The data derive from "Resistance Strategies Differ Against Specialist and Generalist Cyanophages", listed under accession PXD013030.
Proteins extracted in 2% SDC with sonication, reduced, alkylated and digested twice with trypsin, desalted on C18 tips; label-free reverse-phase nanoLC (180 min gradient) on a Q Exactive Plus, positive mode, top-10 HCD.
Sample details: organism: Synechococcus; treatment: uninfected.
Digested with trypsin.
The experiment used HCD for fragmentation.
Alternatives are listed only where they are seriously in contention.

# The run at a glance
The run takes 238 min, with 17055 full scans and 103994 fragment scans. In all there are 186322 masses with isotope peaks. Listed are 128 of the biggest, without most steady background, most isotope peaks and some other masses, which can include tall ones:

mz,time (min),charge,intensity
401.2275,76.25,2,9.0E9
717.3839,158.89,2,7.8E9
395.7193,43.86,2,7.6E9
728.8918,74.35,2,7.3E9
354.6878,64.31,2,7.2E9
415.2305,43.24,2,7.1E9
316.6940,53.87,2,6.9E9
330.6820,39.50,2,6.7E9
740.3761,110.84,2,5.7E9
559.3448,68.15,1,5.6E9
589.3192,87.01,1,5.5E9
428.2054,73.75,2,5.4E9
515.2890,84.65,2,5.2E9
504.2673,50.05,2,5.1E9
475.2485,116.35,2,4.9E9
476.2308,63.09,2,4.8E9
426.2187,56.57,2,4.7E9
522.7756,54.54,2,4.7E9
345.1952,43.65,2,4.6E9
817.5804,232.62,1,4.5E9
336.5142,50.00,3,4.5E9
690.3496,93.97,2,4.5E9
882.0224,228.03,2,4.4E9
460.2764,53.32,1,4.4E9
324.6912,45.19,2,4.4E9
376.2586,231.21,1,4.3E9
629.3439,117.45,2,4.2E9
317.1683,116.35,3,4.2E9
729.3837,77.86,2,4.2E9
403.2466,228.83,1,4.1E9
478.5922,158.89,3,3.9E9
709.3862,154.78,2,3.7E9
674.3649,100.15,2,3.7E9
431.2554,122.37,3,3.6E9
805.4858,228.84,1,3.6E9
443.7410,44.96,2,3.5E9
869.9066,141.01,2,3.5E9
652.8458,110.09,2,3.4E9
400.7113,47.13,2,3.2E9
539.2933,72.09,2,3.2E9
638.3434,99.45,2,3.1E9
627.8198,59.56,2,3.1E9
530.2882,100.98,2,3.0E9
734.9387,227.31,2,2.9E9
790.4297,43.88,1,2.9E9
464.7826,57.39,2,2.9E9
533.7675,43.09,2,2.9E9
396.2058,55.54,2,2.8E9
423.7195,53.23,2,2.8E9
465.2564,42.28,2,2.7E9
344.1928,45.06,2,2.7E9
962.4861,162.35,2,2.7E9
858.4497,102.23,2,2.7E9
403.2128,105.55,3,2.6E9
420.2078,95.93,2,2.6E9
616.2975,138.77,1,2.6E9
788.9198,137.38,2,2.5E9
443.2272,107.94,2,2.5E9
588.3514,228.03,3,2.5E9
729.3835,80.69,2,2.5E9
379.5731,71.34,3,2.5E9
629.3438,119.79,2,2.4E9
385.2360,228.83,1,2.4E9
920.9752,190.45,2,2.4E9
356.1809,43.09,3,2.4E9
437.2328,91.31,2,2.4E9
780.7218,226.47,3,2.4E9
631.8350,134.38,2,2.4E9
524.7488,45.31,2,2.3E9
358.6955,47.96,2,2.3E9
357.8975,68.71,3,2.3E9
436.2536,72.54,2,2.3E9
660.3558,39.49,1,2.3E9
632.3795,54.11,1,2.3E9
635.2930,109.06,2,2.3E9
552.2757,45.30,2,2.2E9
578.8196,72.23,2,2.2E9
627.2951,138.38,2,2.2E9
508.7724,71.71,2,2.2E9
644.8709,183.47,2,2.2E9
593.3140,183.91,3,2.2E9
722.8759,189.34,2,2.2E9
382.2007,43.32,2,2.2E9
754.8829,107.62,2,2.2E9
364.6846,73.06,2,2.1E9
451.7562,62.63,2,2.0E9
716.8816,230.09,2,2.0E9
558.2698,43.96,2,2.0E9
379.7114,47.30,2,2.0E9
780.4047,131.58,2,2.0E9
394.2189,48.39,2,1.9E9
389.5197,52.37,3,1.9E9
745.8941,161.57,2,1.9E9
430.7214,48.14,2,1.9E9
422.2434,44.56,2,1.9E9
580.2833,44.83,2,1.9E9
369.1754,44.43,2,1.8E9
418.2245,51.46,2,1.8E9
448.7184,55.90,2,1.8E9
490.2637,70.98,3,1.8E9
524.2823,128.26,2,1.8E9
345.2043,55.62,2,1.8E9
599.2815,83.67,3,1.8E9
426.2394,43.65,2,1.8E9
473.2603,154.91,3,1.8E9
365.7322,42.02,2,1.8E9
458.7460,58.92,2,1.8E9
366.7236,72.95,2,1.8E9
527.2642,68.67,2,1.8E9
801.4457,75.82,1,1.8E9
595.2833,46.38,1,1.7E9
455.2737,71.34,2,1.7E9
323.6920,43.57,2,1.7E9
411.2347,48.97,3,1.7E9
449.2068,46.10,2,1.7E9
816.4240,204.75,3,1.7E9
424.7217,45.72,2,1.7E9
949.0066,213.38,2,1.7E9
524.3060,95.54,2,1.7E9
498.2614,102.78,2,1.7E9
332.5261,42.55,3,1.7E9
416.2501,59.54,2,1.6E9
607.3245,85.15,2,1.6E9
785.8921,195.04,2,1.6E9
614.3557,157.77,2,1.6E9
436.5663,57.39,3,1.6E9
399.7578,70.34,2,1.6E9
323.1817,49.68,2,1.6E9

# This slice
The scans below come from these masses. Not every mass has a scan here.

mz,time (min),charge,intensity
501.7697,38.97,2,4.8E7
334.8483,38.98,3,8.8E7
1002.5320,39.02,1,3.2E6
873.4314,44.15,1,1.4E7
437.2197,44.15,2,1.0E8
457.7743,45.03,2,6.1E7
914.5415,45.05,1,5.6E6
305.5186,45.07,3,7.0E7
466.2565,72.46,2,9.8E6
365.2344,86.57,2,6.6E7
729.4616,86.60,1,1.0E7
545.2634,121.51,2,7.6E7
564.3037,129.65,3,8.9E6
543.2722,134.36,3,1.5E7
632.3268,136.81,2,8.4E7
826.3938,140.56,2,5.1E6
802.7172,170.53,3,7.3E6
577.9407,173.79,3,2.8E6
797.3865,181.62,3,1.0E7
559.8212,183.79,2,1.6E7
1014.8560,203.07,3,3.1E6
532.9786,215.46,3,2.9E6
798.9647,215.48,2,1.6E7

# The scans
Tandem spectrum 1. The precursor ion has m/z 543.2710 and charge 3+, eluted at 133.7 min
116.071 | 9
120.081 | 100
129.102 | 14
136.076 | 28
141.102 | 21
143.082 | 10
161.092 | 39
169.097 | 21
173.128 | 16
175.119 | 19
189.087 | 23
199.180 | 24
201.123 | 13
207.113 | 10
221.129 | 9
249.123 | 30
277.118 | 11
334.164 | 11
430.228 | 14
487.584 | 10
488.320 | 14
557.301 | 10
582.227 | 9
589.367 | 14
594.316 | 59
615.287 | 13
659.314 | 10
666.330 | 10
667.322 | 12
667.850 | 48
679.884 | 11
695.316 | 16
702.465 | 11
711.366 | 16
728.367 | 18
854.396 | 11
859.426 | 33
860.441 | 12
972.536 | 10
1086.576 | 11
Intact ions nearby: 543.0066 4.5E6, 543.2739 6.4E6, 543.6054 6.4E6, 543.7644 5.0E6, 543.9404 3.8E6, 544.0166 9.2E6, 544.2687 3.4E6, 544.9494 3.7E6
Possible sequences: no reliable match

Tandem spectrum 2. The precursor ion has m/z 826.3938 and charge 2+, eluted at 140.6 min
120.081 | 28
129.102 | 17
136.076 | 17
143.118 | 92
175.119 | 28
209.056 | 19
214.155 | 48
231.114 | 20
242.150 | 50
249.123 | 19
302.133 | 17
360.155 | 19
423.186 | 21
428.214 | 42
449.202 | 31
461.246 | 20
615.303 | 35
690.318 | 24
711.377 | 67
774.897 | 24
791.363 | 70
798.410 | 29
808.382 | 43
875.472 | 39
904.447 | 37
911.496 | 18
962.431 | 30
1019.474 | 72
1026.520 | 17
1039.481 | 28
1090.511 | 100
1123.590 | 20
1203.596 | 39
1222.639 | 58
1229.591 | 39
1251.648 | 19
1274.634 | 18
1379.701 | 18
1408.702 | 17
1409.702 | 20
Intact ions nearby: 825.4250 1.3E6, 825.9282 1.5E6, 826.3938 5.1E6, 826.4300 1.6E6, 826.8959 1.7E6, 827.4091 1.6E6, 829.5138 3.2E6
Possible sequences:
1. FTEALADITNDANTR, 90%
Fragment annotation: 120.081 is imm(F), 175.119 is y_1, 231.114 is b_2-H2O, 249.123 is b_2, 302.133 is int TEA, 360.155 is b_3-H2O, 449.202 is b_4, 461.246 is y_4, 690.318 is y_6, 791.363 is y_7, 904.447 is y_8, 1019.474 is y_9, 1090.511 is y_10, 1203.596 is y_11, 1274.634 is y_12

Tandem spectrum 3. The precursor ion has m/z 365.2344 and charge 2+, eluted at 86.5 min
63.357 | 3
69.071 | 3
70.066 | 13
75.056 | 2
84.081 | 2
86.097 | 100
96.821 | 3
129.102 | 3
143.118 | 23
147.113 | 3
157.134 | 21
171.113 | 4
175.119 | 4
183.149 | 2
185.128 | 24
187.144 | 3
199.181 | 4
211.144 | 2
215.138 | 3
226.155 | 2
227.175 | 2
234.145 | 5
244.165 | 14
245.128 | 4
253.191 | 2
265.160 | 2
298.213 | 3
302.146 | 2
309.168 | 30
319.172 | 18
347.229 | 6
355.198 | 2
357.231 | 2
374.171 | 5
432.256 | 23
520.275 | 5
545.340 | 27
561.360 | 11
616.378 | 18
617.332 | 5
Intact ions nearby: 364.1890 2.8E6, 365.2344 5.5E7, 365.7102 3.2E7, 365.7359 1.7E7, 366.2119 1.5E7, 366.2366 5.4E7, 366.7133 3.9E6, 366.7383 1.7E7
Possible sequences:
1. IAILGSR, 99%
Fragment annotation: 86.097 is imm(L/I), 143.118 is int LG-CO, 157.134 is a_2, 171.113 is int LG, 175.119 is y_1, 185.128 is b_2, 199.181 is int IL-CO, 227.175 is int IL, 298.213 is b_3, 302.146 is y_3-NH3, 319.172 is y_3, 432.256 is y_4, 545.340 is y_5, 616.378 is y_6

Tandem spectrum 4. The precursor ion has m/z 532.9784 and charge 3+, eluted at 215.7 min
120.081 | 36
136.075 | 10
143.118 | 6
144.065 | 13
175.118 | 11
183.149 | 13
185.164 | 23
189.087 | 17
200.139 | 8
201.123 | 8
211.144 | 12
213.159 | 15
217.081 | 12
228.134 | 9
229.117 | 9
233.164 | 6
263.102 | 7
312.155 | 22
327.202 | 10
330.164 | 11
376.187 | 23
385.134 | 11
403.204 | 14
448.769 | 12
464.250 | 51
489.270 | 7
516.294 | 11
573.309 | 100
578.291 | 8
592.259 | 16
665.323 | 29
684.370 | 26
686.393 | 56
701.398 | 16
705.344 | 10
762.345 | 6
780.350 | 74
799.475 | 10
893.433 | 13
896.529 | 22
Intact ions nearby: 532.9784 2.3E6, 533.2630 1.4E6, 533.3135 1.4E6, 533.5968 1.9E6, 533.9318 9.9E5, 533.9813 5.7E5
Possible sequences:
1. VLNLGGFPLIGINNR, 99%
Fragment annotation: 120.081 is imm(F), 175.118 is y_1, 183.149 is int PL-CO, 185.164 is a_2, 200.139 is int LN-CO, 211.144 is int PL, 213.159 is b_2, 228.134 is int LN, 327.202 is b_3, 403.204 is y_3, 448.769 is y_8^2+, 516.294 is y_4, 573.309 is y_5, 684.370 is b_7-NH3, 686.393 is y_6, 701.398 is b_7, 799.475 is y_7, 896.529 is y_8
Probably co-isolated: DTLFDLLDSNPGYK, 3+, precursor 533.26. Ions: 217.081 is b_2, 330.164 is b_3, 464.250 is y_4, 578.291 is y_5, 592.259 is b_5, 665.323 is y_6, 705.344 is b_6, 780.350 is y_7, 893.433 is y_8

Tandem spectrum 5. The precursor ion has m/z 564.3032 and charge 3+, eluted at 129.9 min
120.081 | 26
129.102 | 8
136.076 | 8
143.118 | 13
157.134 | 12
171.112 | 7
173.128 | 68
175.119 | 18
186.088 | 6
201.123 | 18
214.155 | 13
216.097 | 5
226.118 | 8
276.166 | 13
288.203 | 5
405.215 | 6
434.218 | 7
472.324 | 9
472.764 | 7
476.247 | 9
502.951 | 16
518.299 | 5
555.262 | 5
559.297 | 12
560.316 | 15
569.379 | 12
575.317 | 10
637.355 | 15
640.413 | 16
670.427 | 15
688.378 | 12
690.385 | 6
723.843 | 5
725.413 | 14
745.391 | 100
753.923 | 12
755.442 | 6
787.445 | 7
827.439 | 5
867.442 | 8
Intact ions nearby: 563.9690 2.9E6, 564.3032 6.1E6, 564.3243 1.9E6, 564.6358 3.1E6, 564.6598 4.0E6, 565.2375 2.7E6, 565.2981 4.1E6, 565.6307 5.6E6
Possible sequences: not identified

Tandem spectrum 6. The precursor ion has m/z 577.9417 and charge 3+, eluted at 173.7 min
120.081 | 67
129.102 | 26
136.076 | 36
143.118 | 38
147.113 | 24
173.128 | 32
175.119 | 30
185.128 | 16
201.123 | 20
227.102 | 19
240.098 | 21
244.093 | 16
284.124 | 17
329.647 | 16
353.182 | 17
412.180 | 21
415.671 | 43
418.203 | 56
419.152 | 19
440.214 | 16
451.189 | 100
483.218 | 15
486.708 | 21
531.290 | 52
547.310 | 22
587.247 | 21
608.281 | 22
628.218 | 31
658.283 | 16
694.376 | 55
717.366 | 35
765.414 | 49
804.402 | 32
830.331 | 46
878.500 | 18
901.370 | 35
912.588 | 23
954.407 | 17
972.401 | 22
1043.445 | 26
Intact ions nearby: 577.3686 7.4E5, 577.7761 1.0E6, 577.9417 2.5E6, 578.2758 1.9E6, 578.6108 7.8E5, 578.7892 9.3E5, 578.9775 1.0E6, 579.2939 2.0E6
Possible sequences:
1. [+57.0215]-GDDPDAPELAFEASLK, 20%
2. GDDPD[+57.0215]APELAFEASLK, 5%
Fragment annotation for the first candidate: 120.081 is imm(F), 129.102 is y_1-H2O, 147.113 is y_1, 201.123 is y_4-NH3^2+, 284.124 is int PDA, 547.310 is y_5, 628.218 is b_6, 694.376 is y_6, 765.414 is y_7, 878.500 is y_8

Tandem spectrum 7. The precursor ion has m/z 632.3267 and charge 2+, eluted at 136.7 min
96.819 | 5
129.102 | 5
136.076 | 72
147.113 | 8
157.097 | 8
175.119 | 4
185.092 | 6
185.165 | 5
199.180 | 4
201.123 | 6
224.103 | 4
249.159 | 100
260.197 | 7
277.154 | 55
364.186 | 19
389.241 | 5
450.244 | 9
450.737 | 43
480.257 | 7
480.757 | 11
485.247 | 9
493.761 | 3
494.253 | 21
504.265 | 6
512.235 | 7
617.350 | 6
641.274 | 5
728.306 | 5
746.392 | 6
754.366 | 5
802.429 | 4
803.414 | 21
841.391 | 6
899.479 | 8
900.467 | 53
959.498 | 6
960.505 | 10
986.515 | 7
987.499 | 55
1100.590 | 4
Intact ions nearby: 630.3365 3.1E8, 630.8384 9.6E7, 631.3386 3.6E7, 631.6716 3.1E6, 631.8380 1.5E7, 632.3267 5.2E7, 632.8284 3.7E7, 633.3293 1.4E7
Possible sequences:
1. YLSPGELDQ[+0.9840]IK, 99%
Fragment annotation: 129.102 is y_1-H2O, 136.076 is imm(Y), 147.113 is y_1, 157.097 is int SP-CO, 185.092 is int SP, 201.123 is int LS, 249.159 is a_2, 260.197 is y_2, 277.154 is b_2, 364.186 is b_3, 389.241 is y_3, 450.737 is y_8^2+, 485.247 is y_9-H2O^2+, 494.253 is y_9^2+, 504.265 is y_4, 512.235 is int PGELD, 617.350 is y_5, 641.274 is int PGELDQ[+0.9840], 746.392 is y_6, 803.414 is y_7, 900.467 is y_8, 987.499 is y_9, 1100.590 is y_10

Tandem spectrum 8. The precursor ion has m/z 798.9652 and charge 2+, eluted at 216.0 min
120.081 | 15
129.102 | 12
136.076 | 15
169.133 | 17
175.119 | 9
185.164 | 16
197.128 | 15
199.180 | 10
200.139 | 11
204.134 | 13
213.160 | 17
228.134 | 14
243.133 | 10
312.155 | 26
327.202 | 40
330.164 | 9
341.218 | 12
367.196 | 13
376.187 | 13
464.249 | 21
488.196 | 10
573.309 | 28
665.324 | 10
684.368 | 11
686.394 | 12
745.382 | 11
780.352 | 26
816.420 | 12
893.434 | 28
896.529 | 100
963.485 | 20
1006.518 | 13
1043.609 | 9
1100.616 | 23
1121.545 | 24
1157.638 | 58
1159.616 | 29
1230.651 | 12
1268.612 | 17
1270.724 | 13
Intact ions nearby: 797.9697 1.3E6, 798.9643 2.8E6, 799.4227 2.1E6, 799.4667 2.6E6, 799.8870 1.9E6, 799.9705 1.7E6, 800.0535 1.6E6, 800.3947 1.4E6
Same neutral mass as scan 4, in a different charge state and at about the same time. Recurring here: that scan's b_2, b_3, y_1, y_5, y_6 and y_8.
Possible sequences:
1. VLNLGGFPLIGINNR, 99%
Fragment annotation: 120.081 is imm(F), 175.119 is y_1, 185.164 is a_2, 200.139 is int LN-CO, 213.160 is b_2, 228.134 is int LN, 327.202 is b_3, 341.218 is int LNL, 573.309 is y_5, 684.368 is b_7-NH3, 686.394 is y_6, 896.529 is y_8, 1100.616 is y_10, 1157.638 is y_11, 1270.724 is y_12
Probably co-isolated: DTLFDLLDSNPGYK, 2+, precursor 799.39. Ions: 330.164 is b_3, 367.196 is y_3, 464.249 is y_4, 665.324 is y_6, 780.352 is y_7, 893.434 is y_8, 1006.518 is y_9, 1121.545 is y_10, 1268.612 is y_11

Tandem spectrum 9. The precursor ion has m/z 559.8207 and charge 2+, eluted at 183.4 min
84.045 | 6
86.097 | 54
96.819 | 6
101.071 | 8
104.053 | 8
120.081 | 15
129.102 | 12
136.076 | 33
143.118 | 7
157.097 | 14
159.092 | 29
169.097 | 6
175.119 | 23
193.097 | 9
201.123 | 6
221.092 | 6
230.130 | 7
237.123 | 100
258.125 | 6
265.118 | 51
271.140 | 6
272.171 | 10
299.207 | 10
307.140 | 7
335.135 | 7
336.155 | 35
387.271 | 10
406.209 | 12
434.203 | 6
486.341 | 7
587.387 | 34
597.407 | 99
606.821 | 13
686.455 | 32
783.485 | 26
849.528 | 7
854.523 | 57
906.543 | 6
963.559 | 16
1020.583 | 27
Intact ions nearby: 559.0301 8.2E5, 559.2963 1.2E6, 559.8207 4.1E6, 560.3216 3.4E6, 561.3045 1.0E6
Possible sequences:
1. TYAWPIVLR, 99%
Fragment annotation: 86.097 is imm(L/I), 136.076 is imm(Y), 159.092 is imm(W), 175.119 is y_1, 230.130 is int AW-CO, 237.123 is a_2, 258.125 is int AW, 265.118 is b_2, 299.207 is y_5^2+, 336.155 is b_3, 387.271 is y_3, 597.407 is y_5, 783.485 is y_6, 854.523 is y_7

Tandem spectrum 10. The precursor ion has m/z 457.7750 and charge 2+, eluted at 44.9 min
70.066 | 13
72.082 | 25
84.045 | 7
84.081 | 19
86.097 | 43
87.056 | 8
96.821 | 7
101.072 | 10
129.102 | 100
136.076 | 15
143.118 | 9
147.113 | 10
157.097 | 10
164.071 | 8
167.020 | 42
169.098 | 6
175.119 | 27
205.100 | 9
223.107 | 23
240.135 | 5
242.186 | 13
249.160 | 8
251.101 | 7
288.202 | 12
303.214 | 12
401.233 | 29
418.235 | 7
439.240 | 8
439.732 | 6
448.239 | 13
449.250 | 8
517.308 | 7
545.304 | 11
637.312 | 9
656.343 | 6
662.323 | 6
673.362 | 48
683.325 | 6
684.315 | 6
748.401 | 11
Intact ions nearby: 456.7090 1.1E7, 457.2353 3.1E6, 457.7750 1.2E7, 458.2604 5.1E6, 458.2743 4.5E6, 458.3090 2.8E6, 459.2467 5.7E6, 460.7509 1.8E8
Possible sequences:
1. LKQEQLR, 98%
Fragment annotation: 84.045 is imm(E-H2O), 84.081 is imm(K-NH3), 86.097 is imm(L/I), 101.072 is imm(Q), 175.119 is y_1, 242.186 is b_2, 288.202 is y_2, 401.233 is y_6^2+, 545.304 is y_4, 673.362 is y_5

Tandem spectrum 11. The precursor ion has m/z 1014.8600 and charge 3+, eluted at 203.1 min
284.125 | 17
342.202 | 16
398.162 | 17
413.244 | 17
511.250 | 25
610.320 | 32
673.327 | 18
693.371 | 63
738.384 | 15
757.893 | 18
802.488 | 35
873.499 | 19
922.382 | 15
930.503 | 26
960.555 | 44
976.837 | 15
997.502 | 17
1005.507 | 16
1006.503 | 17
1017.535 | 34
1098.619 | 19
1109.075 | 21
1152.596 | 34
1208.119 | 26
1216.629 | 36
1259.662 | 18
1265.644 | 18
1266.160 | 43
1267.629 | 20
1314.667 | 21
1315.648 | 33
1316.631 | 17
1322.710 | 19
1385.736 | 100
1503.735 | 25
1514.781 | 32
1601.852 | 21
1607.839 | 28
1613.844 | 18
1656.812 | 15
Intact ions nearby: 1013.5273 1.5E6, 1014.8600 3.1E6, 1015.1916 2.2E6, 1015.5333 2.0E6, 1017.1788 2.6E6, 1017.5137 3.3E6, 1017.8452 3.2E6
Possible sequences:
1. GGPGELVQSGQTGFLVEPDNVSALSDALKR isolated at M+1, 90%
Fragment annotation: 284.125 is int PGE, 342.202 is int ELV, 398.162 is b_5, 511.250 is b_6, 610.320 is b_7, 693.371 is y_13^2+, 738.384 is b_8, 757.893 is y_14^2+, 802.488 is y_7, 873.499 is y_8, 960.555 is y_9, 1109.075 is y_21^2+, 1152.596 is y_22^2+, 1208.119 is y_23-NH3^2+, 1216.629 is y_23^2+, 1266.160 is y_24^2+, 1315.648 is b_14, 1322.710 is y_25^2+, 1385.736 is y_13, 1514.781 is y_14, 1613.844 is y_15, 1656.812 is b_17

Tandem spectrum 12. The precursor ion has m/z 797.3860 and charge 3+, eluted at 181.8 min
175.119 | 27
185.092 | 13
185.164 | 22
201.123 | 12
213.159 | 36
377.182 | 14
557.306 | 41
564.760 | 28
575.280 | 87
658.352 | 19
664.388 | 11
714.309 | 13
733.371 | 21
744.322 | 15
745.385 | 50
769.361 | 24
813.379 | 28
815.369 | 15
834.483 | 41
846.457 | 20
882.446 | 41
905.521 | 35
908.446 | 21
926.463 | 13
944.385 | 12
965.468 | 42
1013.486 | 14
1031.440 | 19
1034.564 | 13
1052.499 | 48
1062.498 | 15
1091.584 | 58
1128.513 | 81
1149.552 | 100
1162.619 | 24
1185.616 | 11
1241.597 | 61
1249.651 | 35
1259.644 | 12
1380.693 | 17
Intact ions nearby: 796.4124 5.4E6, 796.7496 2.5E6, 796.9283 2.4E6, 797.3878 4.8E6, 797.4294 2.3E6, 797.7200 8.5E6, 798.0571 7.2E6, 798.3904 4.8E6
Possible sequences:
1. LANAHDFIMDLPSGYSTPVGER, 99%
Fragment annotation: 175.119 is y_1, 185.092 is int PS, 557.306 is y_5, 564.760 is b_10^2+, 575.280 is y_11^2+, 658.352 is y_6, 745.385 is y_7, 769.361 is b_7, 882.446 is b_8, 908.446 is y_8, 965.468 is y_9, 1013.486 is b_9, 1052.499 is y_10, 1128.513 is b_10, 1149.552 is y_11, 1241.597 is b_11

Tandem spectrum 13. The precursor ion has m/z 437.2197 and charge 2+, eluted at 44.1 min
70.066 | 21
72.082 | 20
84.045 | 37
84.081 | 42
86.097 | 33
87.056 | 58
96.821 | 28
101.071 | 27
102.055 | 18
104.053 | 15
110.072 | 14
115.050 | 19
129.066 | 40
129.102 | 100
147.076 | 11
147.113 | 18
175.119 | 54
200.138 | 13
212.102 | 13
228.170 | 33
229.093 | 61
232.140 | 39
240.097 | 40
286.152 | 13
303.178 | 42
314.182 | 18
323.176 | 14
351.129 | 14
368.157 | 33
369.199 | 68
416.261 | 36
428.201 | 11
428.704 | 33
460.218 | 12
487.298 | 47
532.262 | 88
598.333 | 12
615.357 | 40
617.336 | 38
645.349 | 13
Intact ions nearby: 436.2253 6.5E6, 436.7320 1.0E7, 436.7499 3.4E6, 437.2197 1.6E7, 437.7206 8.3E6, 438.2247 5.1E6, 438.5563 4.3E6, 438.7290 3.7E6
Possible sequences:
1. GGNLYHGR, 99%
Fragment annotation: 86.097 is imm(L/I), 87.056 is a_2, 110.072 is imm(H), 115.050 is b_2, 175.119 is y_1, 229.093 is b_3, 232.140 is y_2, 323.176 is y_5^2+, 369.199 is y_3, 428.704 is parent-NH3^2+, 532.262 is y_4, 645.349 is y_5

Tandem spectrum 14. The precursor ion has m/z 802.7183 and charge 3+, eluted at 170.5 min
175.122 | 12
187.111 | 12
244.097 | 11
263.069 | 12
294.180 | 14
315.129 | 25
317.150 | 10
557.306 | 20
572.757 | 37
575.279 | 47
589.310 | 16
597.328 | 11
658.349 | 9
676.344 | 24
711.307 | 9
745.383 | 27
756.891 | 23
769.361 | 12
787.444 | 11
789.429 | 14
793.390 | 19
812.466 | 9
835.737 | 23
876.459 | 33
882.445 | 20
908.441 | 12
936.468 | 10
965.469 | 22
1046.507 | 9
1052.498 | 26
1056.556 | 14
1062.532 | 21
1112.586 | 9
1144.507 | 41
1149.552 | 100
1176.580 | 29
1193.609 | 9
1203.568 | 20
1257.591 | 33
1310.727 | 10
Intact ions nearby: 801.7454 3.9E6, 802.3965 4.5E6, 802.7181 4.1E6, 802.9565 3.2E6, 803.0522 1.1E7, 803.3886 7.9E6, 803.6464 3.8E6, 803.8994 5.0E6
Against scan 12, this peptide measures about 16.00 Da heavier. Shared peaks include that scan's y_5, y_6, y_7, y_8, y_9, y_10, y_11 and y_11^2+. Shifted by that mass, divided by the ion's charge: that scan's b_10 to 1144.507, b_10^2+ to 572.757, b_11 to 1257.591.
Possible sequences:
1. LANAHDFIM[+15.9949]DLPSGYSTPVGER, 99%
Fragment annotation: 263.069 is int M[+15.9949]D, 557.306 is y_5, 572.757 is b_10^2+, 575.279 is y_11^2+, 658.349 is y_6, 745.383 is y_7, 769.361 is b_7, 882.445 is b_8, 908.441 is y_8, 965.469 is y_9, 1052.498 is y_10, 1144.507 is b_10, 1149.552 is y_11, 1203.568 is parent^2+, 1257.591 is b_11

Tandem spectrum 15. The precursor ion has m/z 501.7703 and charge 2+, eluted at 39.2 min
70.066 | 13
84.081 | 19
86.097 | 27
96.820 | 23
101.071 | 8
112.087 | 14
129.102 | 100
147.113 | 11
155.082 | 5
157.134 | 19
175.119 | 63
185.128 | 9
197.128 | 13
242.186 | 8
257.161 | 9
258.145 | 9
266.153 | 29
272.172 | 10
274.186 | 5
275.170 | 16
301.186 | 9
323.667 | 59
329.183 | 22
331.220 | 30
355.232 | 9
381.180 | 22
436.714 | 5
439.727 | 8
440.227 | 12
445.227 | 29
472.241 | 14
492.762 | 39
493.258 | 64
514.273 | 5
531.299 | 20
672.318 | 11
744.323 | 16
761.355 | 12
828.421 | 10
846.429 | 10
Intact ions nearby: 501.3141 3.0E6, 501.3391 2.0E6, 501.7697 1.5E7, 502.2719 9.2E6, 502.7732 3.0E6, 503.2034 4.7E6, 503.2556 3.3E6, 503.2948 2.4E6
Possible sequences:
1. LKDDAERR, 99%
Fragment annotation: 84.081 is imm(K-NH3), 86.097 is imm(L/I), 112.087 is imm(R-NH3), 175.119 is y_1, 242.186 is b_2, 266.153 is y_4^2+, 323.667 is y_5^2+, 331.220 is y_2, 381.180 is y_6^2+, 436.714 is y_7-NH3^2+, 445.227 is y_7^2+, 472.241 is b_4, 492.762 is parent-H2O^2+, 493.258 is parent-NH3^2+, 514.273 is y_4-NH3, 531.299 is y_4, 672.318 is b_6, 744.323 is y_6-NH3, 761.355 is y_6, 828.421 is b_7

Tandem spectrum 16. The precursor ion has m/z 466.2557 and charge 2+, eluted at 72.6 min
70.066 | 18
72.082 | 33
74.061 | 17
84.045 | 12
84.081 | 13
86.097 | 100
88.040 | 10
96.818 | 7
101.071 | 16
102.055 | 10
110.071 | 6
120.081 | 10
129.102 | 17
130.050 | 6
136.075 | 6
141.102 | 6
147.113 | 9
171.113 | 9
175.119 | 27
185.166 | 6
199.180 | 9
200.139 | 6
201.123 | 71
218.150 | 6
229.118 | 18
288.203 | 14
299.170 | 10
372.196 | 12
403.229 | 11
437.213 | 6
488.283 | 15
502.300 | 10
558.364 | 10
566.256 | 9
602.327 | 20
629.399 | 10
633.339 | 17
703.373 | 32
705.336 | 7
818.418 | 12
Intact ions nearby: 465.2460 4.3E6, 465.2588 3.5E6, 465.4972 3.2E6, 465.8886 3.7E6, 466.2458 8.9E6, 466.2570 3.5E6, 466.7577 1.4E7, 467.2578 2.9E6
Possible sequences:
1. LGQMVVER, 99%
Fragment annotation: 72.082 is imm(V), 84.045 is imm(E-H2O), 86.097 is imm(L/I), 101.071 is imm(Q), 102.055 is imm(E), 171.113 is b_2, 175.119 is y_1, 299.170 is b_3, 372.196 is y_6-H2O^2+, 403.229 is y_3, 502.300 is y_4, 633.339 is y_5, 818.418 is y_7

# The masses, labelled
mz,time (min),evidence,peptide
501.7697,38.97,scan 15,LKDDAERR
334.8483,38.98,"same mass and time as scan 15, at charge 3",LKDDAERR
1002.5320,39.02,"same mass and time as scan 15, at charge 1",LKDDAERR
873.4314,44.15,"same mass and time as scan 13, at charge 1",GGNLYHGR
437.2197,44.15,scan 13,GGNLYHGR
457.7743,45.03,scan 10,LKQEQLR
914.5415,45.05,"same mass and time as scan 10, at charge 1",LKQEQLR
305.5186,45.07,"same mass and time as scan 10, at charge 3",LKQEQLR
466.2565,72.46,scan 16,LGQMVVER
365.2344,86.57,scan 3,IAILGSR
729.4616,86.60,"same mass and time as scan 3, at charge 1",IAILGSR
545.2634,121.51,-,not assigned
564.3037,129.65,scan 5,not assigned
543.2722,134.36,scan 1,not assigned
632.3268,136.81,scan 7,YLSPGELDQ[+0.9840]IK
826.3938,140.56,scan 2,FTEALADITNDANTR
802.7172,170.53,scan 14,LANAHDFIM[+15.9949]DLPSGYSTPVGER
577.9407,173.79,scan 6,[+57.0215]-GDDPDAPELAFEASLK (only a guess)
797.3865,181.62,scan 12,LANAHDFIMDLPSGYSTPVGER
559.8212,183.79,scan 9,TYAWPIVLR
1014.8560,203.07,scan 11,GGPGELVQSGQTGFLVEPDNVSALSDALKR isolated at M+1
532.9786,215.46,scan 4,VLNLGGFPLIGINNR
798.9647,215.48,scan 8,VLNLGGFPLIGINNR